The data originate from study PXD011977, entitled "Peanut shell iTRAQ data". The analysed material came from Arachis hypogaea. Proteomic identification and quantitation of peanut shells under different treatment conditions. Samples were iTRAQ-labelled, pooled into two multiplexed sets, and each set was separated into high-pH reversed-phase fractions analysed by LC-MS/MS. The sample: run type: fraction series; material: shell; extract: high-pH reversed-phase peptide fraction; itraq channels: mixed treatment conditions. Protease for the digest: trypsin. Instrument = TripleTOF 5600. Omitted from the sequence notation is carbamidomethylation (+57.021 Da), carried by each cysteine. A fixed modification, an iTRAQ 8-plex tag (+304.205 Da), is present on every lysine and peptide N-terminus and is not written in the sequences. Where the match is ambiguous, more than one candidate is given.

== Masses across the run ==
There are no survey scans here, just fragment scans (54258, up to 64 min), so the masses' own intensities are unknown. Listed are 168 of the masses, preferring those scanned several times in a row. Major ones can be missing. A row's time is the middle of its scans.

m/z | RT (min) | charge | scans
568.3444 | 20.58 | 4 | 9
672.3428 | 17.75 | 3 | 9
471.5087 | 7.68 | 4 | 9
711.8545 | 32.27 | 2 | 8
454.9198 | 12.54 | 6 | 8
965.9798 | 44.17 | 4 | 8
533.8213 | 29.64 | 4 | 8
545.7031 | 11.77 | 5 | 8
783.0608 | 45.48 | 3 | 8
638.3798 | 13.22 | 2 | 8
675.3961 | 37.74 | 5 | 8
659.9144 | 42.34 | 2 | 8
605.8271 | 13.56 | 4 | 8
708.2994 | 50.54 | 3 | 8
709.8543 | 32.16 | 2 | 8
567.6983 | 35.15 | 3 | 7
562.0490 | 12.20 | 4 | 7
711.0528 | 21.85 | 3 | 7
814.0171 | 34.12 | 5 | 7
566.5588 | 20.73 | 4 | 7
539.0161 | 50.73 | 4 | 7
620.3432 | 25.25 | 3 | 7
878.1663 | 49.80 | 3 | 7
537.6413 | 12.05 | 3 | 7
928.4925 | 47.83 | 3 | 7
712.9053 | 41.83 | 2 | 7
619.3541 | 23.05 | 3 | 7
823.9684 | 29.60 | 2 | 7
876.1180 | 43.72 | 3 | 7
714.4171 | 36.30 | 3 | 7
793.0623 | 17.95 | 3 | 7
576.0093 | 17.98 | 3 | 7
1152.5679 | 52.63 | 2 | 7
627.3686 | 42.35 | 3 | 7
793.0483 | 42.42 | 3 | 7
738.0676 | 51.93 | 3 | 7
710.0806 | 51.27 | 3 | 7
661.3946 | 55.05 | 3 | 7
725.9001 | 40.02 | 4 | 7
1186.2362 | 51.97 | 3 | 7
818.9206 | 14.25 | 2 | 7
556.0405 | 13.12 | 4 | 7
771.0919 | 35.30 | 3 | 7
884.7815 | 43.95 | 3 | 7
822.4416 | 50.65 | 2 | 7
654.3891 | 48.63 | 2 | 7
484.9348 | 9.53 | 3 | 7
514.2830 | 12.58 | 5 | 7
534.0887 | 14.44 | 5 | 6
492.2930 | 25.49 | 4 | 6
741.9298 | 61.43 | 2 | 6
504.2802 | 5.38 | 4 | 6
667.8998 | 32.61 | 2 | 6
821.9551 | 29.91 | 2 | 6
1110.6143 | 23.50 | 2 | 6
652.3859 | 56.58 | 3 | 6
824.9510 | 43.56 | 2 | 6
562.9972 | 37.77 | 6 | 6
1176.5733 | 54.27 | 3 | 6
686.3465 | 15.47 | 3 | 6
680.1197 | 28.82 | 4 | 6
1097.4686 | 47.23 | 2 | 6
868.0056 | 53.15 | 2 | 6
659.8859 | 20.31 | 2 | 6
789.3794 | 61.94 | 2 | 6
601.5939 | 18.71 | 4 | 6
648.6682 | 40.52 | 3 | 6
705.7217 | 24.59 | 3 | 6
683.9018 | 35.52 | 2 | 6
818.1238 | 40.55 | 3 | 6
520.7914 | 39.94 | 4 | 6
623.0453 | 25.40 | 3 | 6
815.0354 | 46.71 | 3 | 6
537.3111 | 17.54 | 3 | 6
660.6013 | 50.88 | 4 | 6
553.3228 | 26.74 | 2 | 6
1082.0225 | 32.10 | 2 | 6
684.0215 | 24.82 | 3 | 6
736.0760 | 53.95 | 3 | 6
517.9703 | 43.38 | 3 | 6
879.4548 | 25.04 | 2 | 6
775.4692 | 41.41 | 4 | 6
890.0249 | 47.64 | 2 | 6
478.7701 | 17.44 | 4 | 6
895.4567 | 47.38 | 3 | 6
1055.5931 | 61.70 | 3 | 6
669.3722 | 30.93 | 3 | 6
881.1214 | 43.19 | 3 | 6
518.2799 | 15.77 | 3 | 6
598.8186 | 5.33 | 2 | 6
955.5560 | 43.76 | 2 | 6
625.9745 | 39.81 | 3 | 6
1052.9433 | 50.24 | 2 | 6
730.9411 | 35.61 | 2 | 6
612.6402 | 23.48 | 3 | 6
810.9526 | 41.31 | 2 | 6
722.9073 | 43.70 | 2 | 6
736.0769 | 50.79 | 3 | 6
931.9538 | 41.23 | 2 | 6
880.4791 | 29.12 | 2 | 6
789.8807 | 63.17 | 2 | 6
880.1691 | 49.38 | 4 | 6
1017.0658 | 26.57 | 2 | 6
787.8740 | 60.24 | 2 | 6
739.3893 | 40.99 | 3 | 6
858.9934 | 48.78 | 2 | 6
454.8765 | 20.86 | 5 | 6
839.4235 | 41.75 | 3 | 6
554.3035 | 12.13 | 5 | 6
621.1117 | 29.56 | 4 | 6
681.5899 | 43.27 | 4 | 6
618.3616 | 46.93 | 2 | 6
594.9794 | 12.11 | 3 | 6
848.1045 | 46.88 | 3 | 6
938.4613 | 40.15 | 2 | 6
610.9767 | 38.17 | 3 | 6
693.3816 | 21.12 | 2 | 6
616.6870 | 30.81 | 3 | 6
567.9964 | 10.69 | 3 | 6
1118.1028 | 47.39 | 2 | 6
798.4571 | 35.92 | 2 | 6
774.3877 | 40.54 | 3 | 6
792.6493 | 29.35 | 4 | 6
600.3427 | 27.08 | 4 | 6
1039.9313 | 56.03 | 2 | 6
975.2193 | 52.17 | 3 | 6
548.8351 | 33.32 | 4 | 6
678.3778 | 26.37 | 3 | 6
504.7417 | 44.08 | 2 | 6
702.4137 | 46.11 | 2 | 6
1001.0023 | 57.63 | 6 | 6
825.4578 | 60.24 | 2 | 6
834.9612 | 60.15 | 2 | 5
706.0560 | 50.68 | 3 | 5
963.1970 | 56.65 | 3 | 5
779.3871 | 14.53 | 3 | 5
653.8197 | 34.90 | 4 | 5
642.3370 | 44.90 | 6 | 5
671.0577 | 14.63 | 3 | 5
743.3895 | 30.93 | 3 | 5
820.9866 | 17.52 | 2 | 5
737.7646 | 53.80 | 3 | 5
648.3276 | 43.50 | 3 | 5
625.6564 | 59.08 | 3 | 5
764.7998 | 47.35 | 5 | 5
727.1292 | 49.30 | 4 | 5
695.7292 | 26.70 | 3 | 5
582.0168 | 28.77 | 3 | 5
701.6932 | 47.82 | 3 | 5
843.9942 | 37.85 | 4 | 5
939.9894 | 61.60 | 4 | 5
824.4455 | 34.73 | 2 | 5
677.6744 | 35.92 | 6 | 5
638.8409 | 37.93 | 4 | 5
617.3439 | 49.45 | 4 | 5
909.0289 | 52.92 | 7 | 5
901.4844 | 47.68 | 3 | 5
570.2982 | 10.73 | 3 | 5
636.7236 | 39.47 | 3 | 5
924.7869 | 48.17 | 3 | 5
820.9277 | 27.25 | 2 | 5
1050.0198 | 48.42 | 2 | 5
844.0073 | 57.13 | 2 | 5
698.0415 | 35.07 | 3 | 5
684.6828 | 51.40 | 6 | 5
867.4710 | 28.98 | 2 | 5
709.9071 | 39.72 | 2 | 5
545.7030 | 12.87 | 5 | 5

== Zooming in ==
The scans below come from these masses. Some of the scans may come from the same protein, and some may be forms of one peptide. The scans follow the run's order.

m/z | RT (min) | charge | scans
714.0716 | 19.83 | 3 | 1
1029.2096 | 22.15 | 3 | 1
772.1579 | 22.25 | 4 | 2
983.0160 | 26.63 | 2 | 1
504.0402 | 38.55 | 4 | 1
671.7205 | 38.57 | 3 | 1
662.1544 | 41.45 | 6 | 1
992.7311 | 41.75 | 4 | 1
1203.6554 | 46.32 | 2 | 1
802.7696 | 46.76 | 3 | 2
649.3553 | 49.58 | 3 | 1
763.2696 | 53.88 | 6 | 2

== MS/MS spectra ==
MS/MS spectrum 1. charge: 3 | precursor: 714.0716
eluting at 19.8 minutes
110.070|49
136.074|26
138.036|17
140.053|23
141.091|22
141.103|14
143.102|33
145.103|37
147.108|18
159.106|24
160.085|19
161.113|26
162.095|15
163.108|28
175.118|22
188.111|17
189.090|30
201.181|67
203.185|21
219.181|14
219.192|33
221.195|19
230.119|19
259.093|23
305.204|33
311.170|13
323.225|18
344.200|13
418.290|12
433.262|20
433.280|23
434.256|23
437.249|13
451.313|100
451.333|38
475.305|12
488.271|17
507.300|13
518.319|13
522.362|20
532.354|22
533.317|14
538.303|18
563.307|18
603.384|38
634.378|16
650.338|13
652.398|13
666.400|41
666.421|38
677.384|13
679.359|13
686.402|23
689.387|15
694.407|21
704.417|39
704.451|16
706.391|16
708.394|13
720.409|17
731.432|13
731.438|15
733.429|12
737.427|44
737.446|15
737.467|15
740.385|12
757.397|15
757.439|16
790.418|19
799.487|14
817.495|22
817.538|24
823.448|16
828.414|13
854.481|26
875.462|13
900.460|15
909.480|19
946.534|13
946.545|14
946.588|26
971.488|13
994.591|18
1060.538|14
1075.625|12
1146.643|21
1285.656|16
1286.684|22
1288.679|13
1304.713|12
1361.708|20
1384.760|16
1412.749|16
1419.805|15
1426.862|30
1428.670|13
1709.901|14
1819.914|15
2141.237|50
Possible peptides:
* QVATLEEAGTVASQK [0.99]
Source protein: a variant or close relative of 3-oxoacyl-[acyl-carrier-protein] reductase (Ahy_A03g010188, A0A445DLI2)
Annotation:
ion	m/z
y1	451.313
y8++	533.317
b3	603.384
y3	666.400
b4-H2O	686.402
b4	704.417
precursor-NH3+++	708.394
y4-NH3	720.409
y4	737.446
b5-H2O	799.487
b5	817.495
y14++	854.481
b6	946.545
y7	994.591
b8	1146.643
b10-H2O	1286.684
b10	1304.713

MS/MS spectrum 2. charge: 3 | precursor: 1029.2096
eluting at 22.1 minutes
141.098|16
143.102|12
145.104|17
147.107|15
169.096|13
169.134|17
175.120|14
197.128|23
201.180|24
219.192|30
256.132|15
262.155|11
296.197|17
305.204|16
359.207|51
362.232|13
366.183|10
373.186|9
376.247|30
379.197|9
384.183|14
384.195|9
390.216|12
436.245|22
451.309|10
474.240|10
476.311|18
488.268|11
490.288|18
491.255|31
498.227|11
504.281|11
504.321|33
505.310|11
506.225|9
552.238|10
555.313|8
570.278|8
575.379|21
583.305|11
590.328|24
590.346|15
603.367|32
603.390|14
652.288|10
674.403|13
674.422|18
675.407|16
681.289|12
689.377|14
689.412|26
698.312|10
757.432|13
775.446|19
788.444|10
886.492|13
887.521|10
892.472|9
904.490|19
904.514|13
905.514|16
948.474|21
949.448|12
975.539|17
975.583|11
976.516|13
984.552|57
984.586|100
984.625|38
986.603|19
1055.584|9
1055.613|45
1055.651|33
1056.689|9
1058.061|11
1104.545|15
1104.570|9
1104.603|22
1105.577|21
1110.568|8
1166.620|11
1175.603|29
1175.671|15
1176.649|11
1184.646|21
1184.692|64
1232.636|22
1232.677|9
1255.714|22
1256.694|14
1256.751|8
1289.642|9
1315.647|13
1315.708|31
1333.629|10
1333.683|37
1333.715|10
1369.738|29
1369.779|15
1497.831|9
Possible peptides:
* AQVATEAEAGTPASQNAEAPVVVVTGASR [0.99]
Source protein: 3-oxoacyl-[acyl-carrier-protein] reductase (Ahy_A03g010188, A0A445DLI2)
Annotation:
ion	m/z
y1	175.120
y2	262.155
internal-PVV	296.197
y4-NH3	373.186
b1	376.247
y4	390.216
y5-NH3	474.240
a2	476.311
y5	491.255
internal-PASQN	498.227
a3	575.379
y6	590.328
b3	603.367
b4	674.422
b6-H2O	886.492
y9	887.521
b6	904.514
b7	975.539
y10	984.586
y11	1055.613
b8	1104.570
b9	1175.603
y12	1184.646
b10	1232.636
y13	1255.714
b11	1333.683
y14	1369.738
y15	1497.831

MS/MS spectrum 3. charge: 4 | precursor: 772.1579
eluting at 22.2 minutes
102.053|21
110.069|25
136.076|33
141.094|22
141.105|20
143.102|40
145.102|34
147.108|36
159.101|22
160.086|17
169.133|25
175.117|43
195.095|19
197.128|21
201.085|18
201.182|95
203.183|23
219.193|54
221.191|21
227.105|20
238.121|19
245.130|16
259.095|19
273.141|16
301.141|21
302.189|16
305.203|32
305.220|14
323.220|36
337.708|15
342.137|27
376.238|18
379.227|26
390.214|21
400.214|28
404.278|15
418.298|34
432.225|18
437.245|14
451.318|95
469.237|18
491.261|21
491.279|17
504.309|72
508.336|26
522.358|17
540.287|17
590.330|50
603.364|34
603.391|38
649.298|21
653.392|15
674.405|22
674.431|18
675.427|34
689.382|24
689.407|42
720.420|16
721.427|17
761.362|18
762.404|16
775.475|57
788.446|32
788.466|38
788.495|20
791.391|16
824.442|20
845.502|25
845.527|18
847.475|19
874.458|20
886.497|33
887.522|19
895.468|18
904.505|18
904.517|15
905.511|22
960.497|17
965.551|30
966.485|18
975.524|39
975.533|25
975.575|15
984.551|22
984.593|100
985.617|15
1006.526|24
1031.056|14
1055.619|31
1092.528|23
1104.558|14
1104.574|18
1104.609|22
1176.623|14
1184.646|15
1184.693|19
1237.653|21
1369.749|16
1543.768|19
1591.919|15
The same neutral mass as scan 2, in a different charge state and at about the same time. Shared peaks include that scan's y4, y5, y6, y9, y10, y11, y12 and y14.
Possible peptides:
* AQVATEAEAGTPASQNAEAPVVVVTGASR [0.99]
Source protein: 3-oxoacyl-[acyl-carrier-protein] reductase (Ahy_A03g010188, A0A445DLI2)
Annotation:
ion	m/z
y1	175.117
y4	390.214
y5	491.261
b2	504.309
y6	590.330
b4	674.405
y7	689.382
b5	775.475
y8	788.466
b6-H2O	886.497
y9	887.522
b6	904.505
b7	975.533
y10	984.593
y11	1055.619
b8	1104.574
y12	1184.646
y14	1369.749

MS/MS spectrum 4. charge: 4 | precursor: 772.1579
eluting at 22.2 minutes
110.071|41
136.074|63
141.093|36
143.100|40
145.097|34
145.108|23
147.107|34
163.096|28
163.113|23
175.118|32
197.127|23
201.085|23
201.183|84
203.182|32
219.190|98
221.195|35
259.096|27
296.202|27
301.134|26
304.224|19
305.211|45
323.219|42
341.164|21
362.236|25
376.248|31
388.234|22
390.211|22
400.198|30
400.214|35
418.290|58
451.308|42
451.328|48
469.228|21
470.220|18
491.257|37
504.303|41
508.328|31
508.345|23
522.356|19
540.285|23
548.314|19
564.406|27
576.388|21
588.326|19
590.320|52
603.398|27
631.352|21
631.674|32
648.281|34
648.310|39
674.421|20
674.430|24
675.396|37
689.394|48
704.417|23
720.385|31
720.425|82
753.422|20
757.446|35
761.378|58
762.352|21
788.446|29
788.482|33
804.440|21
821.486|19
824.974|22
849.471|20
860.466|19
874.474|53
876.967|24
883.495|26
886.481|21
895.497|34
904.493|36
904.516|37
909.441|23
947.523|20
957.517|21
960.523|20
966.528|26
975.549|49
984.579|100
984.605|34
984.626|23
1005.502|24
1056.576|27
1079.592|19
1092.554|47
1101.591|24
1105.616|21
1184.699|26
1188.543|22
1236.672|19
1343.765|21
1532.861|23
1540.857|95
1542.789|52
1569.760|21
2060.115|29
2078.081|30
The same precursor as scan 3 and at about the same time. The peaks in common include that scan's b6, b7, y1, y4, y5, y6, y7 and y10.
Possible peptides:
* AQVATEAEAGTPASQNAEAPVVVVTGASR [0.90]
Source protein: 3-oxoacyl-[acyl-carrier-protein] reductase (Ahy_A03g010188, A0A445DLI2)
Annotation:
ion	m/z
y1	175.118
cleaved tag	305.211
b1	376.248
y4	390.211
y5	491.257
b2	504.303
y6	590.320
b4	674.421
y7	689.394
b5-H2O	757.446
y18++	876.967
b6-H2O	886.481
b6	904.493
b7-H2O	957.517
b7	975.549
y10	984.579

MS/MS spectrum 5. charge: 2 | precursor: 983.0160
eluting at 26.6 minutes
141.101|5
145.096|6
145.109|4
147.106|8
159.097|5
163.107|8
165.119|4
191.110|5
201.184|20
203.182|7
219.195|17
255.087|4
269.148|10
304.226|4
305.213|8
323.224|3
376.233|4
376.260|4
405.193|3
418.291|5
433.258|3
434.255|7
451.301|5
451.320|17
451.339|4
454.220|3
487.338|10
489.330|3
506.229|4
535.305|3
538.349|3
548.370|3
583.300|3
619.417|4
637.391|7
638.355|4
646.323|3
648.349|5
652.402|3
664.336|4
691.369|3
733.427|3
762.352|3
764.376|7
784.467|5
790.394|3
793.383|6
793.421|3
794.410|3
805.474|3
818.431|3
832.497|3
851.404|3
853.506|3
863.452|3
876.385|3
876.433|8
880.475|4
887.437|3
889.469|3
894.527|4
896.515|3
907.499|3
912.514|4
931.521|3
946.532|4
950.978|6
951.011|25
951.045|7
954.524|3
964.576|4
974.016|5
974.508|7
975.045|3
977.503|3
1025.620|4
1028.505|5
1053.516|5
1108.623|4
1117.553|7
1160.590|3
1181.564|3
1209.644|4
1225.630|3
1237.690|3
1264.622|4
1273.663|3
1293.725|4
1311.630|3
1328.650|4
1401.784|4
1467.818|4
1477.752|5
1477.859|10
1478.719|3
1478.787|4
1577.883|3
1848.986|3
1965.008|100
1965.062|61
Possible peptides:
* ETEEM(ox)LQFWK [0.90]
Source protein: Putative cinnamyl alcohol dehydrogenase (Ahy_B09g099967, A0A444XVB0)
Annotation:
ion	m/z
cleaved tag	305.213
b1	434.255
y1	451.320
b2	535.305
y2	637.391
b3-H2O	646.323
b3	664.336
y3	784.467
b4	793.383
y4	912.514
precursor-CH4SO++	951.011
precursor-H2O++	974.016
precursor-NH3++	974.508
y5	1025.620
b6	1053.516
b7	1181.564
y7-CH4SO	1237.690
b8-NH3	1311.630
b8	1328.650

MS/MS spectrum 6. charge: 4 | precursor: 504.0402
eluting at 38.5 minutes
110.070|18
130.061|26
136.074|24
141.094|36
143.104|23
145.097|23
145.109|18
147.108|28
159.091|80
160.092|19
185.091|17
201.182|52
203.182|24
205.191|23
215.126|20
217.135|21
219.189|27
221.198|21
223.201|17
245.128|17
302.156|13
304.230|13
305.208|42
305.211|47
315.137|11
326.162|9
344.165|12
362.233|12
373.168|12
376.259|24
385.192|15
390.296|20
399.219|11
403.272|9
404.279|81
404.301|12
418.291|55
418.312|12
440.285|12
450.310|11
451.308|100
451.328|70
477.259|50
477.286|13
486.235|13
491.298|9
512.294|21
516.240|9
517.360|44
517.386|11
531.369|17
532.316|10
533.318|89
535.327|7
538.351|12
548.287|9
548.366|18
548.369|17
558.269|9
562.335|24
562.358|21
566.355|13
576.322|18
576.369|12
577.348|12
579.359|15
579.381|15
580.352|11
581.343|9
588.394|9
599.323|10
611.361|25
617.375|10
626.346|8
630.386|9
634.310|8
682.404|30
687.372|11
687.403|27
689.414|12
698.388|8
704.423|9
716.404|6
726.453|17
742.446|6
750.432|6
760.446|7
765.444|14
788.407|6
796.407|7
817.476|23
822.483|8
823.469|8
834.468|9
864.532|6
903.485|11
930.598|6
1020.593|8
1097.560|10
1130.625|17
Possible peptides:
* IDPGFTTLVWQK [0.90]
Source protein: Angiotensin-converting enzyme 2 (Ahy_B02g057553, A0A445AC37)
Annotation:
ion	m/z
imm W	159.091
a1	390.296
b1	418.291
b2	533.318
y2-NH3	562.358
y2	579.381
y7-H2O++	581.343
b3	630.386
b4	687.403
y3	765.444
b5	834.468
y4	864.532

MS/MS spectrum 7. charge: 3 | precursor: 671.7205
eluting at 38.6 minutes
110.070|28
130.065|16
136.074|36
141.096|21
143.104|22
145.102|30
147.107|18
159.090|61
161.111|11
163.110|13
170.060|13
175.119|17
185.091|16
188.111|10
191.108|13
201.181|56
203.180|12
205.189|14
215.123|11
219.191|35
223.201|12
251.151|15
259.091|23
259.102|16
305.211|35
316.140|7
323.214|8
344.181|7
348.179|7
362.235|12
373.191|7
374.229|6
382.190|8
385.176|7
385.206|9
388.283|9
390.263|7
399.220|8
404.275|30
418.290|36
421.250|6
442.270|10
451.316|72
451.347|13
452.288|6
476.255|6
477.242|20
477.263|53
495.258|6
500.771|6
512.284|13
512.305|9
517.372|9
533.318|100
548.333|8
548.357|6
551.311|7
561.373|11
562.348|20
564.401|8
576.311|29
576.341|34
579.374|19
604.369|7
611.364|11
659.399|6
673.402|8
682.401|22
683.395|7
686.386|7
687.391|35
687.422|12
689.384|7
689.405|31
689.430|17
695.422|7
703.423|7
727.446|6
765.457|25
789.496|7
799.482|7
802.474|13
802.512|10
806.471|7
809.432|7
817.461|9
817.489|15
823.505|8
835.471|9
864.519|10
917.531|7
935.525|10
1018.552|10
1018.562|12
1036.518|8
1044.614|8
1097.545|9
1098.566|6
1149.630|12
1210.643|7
Same neutral mass as scan 6, at another charge and at about the same time. Recurring here: that scan's b1, b2, b4, y2, y3 and y4.
Possible peptides:
* IDPGFTTLVWQK [0.99]
Source protein: Angiotensin-converting enzyme 2 (Ahy_B02g057553, A0A445AC37)
Annotation:
ion	m/z
imm W	159.090
cleaved tag	305.211
b1	418.290
y1	451.316
b2	533.318
y2-NH3	562.348
y2	579.374
a4	659.399
y9-H2O++	683.395
b4	687.391
y3	765.457
y4	864.519
b6	935.525
b7-H2O	1018.552
b8	1149.630

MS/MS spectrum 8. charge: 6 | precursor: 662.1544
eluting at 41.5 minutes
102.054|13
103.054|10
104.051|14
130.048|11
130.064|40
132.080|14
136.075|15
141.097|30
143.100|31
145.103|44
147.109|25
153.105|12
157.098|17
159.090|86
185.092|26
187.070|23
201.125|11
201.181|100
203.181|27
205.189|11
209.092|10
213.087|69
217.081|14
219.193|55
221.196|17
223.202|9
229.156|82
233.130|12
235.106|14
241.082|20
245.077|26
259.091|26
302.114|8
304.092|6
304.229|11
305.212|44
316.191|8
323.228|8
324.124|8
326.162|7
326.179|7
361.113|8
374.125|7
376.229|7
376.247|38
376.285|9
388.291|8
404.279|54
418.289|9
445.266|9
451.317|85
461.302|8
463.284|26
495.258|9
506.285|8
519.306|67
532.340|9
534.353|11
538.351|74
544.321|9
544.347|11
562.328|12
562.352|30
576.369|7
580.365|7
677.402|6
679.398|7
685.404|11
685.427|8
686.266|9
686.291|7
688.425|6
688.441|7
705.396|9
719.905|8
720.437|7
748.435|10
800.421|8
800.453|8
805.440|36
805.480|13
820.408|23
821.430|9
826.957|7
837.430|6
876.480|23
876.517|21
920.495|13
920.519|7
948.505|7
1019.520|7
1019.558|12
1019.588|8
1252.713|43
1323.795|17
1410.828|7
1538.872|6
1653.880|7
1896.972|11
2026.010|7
Possible peptides:
* VDWDKWVDEDEEEGAGEPDLGGMDFSK [0.99]
Source protein: Co-chaperone protein p23 (Ahy_A06g027034, A0A445CMF2)
Annotation:
ion	m/z
imm E	102.054
imm M	104.051
imm W	159.090
cleaved tag	305.212
a1	376.285
b1	404.279
y1	451.317
b2	519.306
y2	538.351
a3	677.402
y3	685.427
b3	705.396
b6++	719.905
y4	800.453
b4	820.408
b8++	826.957
internal-WDKW	920.495
b5	1252.713
b10	1896.972
b11	2026.010

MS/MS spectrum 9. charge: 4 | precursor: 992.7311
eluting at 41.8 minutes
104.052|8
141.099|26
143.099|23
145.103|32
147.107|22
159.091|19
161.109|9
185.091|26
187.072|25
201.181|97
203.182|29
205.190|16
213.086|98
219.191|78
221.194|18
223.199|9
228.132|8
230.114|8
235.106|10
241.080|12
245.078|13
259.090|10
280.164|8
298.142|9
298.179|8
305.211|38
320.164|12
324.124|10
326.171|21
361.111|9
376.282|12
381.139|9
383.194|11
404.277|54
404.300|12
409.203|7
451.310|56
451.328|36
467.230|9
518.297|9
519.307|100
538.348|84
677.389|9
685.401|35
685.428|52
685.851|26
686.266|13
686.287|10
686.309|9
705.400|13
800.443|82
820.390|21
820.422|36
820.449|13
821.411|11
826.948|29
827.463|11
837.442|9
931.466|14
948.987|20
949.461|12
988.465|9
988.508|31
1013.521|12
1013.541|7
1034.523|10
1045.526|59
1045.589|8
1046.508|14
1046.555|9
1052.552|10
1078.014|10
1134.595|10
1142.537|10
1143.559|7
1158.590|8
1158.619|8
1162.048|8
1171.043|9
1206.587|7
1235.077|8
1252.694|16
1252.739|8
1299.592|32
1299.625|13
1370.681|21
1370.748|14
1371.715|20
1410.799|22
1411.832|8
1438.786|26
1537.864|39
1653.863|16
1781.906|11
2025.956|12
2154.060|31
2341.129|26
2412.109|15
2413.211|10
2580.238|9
Same neutral mass as scan 8, at another charge and at about the same time. The peaks in common include that scan's b3, b4, b5, b8++, y1, y2, y3 and y4.
Possible peptides:
* VDWDKWVDEDEEEGAGEPDLGGMDFSK [0.99]
Source protein: Co-chaperone protein p23 (Ahy_A06g027034, A0A445CMF2)
Annotation:
ion	m/z
imm M	104.052
imm W	159.091
internal-PD-CO	185.091
internal-EG	187.072
internal-PD	213.086
internal-LGG	228.132
internal-FS	235.106
internal-EE-H2O	241.080
internal-DE	245.078
internal-EE	259.090
cleaved tag	305.211
internal-PDL	326.171
a1	376.282
internal-PDLG	383.194
b1	404.277
y1	451.310
b2	519.307
y2	538.348
a3	677.389
y3	685.428
y10++	685.851
b3	705.400
y4	800.443
b4	820.422
b8++	826.948
b10++	948.987
precursor-NH3++++	988.465
y6	988.508
b11++	1013.521
y7	1045.526
b12++	1078.014
b13++	1142.537
y8	1158.619
b14-H2O++	1162.048
b14++	1171.043
b15++	1206.587
b16++	1235.077
b5	1252.694
b17++	1299.625
y10	1370.681
a6	1410.799
b6	1438.786
b7	1537.864
b9	1781.906
b14	2341.129
b15	2412.109
b17-H2O	2580.238

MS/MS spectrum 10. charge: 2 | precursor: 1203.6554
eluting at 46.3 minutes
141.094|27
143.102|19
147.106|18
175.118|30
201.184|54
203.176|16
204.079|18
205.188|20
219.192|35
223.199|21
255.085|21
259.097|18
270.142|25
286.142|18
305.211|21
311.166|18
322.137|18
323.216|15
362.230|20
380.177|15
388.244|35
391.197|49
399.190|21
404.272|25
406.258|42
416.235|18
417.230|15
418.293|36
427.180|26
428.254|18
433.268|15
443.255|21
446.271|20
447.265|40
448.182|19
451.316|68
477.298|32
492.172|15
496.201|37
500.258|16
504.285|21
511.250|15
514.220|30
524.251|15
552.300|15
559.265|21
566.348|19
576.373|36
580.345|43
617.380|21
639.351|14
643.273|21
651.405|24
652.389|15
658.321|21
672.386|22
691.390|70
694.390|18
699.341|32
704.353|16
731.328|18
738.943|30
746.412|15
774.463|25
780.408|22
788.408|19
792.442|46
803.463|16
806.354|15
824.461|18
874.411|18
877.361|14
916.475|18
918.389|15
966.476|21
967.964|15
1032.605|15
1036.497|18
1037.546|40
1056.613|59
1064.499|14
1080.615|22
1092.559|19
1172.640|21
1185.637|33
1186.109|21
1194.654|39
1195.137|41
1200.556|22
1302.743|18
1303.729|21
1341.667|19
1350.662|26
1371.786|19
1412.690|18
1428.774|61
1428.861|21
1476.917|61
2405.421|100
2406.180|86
Possible peptides:
* TAVDTWGTVDVLVNNAGITR [0.99]
Source protein: 3-oxoacyl-[acyl-carrier-protein] reductase (Ahy_A03g010188, A0A445DLI2)
Annotation:
ion	m/z
y1	175.118
cleaved tag	305.211
b1	406.258
y4-H2O	428.254
y4	446.271
b2	477.298
b3	576.373
b4	691.390
b5	792.442
y10	1056.613
precursor-H2O++	1194.654
precursor-NH3++	1195.137
b10	1350.662
y13	1371.786
y14	1428.774

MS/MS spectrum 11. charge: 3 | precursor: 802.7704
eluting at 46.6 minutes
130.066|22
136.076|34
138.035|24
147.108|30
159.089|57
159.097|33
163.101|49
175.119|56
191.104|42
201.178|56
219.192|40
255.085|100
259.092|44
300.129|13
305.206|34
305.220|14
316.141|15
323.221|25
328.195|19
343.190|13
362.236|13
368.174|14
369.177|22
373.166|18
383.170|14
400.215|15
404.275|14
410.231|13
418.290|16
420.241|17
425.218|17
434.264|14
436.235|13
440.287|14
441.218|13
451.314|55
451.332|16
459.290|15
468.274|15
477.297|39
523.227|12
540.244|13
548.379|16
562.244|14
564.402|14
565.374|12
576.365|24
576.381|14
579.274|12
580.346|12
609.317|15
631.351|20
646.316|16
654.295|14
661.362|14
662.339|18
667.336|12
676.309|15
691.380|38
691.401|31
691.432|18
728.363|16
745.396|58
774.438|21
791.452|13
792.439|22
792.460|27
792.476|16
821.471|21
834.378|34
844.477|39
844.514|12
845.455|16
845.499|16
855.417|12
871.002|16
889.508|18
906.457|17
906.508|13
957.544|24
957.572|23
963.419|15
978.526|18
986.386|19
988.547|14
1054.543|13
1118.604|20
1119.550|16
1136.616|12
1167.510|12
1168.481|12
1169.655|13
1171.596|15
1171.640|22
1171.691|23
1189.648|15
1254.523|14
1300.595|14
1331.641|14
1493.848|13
The same neutral mass as scan 10, at another charge and at about the same time. Recurring here: that scan's b2, b3, b5 and y1.
Possible peptides:
* TAVDTWGTVDVLVNNAGITR [0.99]
Source protein: 3-oxoacyl-[acyl-carrier-protein] reductase (Ahy_A03g010188, A0A445DLI2)
Annotation:
ion	m/z
y1	175.119
b2-H2O	459.290
b2	477.297
b3	576.365
y6	631.351
y7-NH3	728.363
y7	745.396
b5	792.439
y9	957.544
b6	978.526
y11	1171.640

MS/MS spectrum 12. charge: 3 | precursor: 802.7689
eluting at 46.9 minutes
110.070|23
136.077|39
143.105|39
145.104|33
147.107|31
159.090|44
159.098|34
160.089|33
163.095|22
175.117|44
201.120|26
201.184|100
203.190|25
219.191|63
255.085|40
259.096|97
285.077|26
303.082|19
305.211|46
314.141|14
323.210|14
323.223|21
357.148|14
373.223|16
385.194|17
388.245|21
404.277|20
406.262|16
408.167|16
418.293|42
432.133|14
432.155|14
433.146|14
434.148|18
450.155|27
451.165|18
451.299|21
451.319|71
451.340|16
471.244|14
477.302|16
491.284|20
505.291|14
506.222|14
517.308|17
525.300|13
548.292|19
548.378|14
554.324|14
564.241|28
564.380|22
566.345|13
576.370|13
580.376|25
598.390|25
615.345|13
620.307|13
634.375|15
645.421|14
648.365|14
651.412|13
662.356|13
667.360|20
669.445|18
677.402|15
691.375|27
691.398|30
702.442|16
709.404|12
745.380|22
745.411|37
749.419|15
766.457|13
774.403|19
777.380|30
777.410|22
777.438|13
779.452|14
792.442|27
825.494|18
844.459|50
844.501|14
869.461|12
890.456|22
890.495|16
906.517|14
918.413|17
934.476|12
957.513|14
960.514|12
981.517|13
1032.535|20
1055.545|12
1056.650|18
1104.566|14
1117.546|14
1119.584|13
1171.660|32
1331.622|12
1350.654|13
The same precursor as scan 11 and at about the same time. Recurring here: scan 11's b2, b3, b5, y1 and y11.
Possible peptides:
* TAVDTWGTVDVLVNNAGITR [0.90]
Source protein: 3-oxoacyl-[acyl-carrier-protein] reductase (Ahy_A03g010188, A0A445DLI2)
Annotation:
ion	m/z
imm W	159.090
y1	175.117
cleaved tag	305.211
b1	406.262
b2	477.302
y5	517.308
a3	548.378
b3	576.370
b4	691.398
b5	792.442
y8	844.459
b6-H2O	960.514
y11	1171.660

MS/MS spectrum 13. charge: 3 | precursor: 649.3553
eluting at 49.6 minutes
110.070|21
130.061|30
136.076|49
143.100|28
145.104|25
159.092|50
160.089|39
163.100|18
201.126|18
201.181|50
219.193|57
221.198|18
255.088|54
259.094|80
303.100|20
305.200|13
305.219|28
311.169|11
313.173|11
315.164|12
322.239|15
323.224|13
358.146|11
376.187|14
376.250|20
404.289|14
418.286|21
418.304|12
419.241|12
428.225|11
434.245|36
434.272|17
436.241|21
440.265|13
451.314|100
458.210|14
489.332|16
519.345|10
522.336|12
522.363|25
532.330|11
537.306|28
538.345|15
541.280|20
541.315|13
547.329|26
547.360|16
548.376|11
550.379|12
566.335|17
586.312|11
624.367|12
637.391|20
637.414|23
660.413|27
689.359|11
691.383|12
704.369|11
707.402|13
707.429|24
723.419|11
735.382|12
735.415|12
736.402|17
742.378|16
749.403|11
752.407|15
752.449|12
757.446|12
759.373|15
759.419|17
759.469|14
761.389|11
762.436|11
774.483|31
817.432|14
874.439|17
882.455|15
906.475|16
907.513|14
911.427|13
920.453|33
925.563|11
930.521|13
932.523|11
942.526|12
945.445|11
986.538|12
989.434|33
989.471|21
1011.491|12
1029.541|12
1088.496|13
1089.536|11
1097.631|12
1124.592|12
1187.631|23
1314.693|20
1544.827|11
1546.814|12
Possible peptides:
* ELLNWSFDWK [0.65]
Source protein: 5'-nucleotidase domain-containing protein (Ahy_A08g037499, A0A445BQZ3), if the peptide is right
Annotation:
ion	m/z
imm W	159.092
b1	434.245
y1	451.314
a2	519.345
b2	547.329
y2	637.391
b3	660.413
y3-NH3	735.382
y3	752.407
b4-NH3	757.446
y4-NH3	882.455
b5-H2O	942.526
y5	986.538
b6-H2O	1029.541

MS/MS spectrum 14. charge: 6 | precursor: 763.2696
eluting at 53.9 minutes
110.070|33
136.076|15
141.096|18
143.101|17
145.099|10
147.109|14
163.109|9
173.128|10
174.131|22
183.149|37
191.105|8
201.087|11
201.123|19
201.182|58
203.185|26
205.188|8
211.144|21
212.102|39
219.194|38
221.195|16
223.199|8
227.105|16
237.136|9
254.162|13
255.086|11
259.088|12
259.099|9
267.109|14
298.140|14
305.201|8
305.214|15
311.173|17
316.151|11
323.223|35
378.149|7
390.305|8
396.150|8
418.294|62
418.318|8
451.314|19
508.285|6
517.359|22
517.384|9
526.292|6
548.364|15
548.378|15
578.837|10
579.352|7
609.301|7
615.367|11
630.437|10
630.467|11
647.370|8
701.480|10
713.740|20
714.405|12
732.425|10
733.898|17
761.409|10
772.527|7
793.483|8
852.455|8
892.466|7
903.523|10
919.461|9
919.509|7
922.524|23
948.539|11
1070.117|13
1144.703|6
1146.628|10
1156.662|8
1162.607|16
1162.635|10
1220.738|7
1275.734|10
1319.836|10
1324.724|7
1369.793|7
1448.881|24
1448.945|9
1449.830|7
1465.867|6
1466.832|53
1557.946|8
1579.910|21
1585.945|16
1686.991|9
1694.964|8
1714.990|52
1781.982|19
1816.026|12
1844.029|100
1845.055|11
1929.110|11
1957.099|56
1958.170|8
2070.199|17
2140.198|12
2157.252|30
Possible peptides:
* IVLAASGVEHEELLSIAKPLLSDLPNVPRPEEPK as its M+1 isotope [0.50]
Source protein: Peptidase M16 C-terminal domain-containing protein (Ahy_A01g003814, A0A445EUE4), if the peptide is right
Annotation:
ion	m/z
imm H	110.070
internal-LSD-H2O	298.140
cleaved tag	305.214
internal-PNV	311.173
internal-LSD	316.151
a1	390.305
internal-EHE	396.150
b1	418.294
y1	451.314
b2	517.359
internal-PLLSD	526.292
y2	548.378
y7++	578.837
internal-PRPEE	609.301
b3	630.437
b4	701.480
b12-H2O++	761.409
b5	772.527
y5	903.523
b9	1144.703
y7	1156.662
y9	1369.793
y10	1466.832
y11	1579.910
y12	1694.964
y13	1781.982
y33-NH3++	2070.199

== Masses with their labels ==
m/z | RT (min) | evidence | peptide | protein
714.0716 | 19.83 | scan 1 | QVATLEEAGTVASQK | a variant or close relative of 3-oxoacyl-[acyl-carrier-protein] reductase (A0A445DLI2)
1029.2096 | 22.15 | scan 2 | AQVATEAEAGTPASQNAEAPVVVVTGASR | 3-oxoacyl-[acyl-carrier-protein] reductase (A0A445DLI2)
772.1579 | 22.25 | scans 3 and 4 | AQVATEAEAGTPASQNAEAPVVVVTGASR | 3-oxoacyl-[acyl-carrier-protein] reductase (A0A445DLI2)
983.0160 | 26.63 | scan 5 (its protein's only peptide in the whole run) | ETEEM(ox)LQFWK | Putative cinnamyl alcohol dehydrogenase (A0A444XVB0) (rests on one peptide)
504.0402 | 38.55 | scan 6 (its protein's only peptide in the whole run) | IDPGFTTLVWQK | Angiotensin-converting enzyme 2 (A0A445AC37) (rests on one peptide)
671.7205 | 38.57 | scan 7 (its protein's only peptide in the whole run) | IDPGFTTLVWQK | Angiotensin-converting enzyme 2 (A0A445AC37) (rests on one peptide)
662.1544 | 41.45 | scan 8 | VDWDKWVDEDEEEGAGEPDLGGMDFSK | Co-chaperone protein p23 (A0A445CMF2)
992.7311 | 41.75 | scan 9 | VDWDKWVDEDEEEGAGEPDLGGMDFSK | Co-chaperone protein p23 (A0A445CMF2)
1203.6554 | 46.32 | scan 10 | TAVDTWGTVDVLVNNAGITR | 3-oxoacyl-[acyl-carrier-protein] reductase (A0A445DLI2)
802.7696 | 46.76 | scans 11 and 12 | TAVDTWGTVDVLVNNAGITR | 3-oxoacyl-[acyl-carrier-protein] reductase (A0A445DLI2)
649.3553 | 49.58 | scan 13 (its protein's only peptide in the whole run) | ELLNWSFDWK (uncertain) | 5'-nucleotidase domain-containing protein (A0A445BQZ3), if the peptide is right (rests on one peptide)
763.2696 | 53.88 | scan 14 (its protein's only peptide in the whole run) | IVLAASGVEHEELLSIAKPLLSDLPNVPRPEEPK as its M+1 isotope (only a guess) | Peptidase M16 C-terminal domain-containing protein (A0A445EUE4), if the peptide is right (rests on one peptide)

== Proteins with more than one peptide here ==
- Scans 1, 2, 3, 4, 10, 11 and 12: 3 peptides of 3-oxoacyl-[acyl-carrier-protein] reductase (Ahy_A03g010188, A0A445DLI2) or of its close relatives.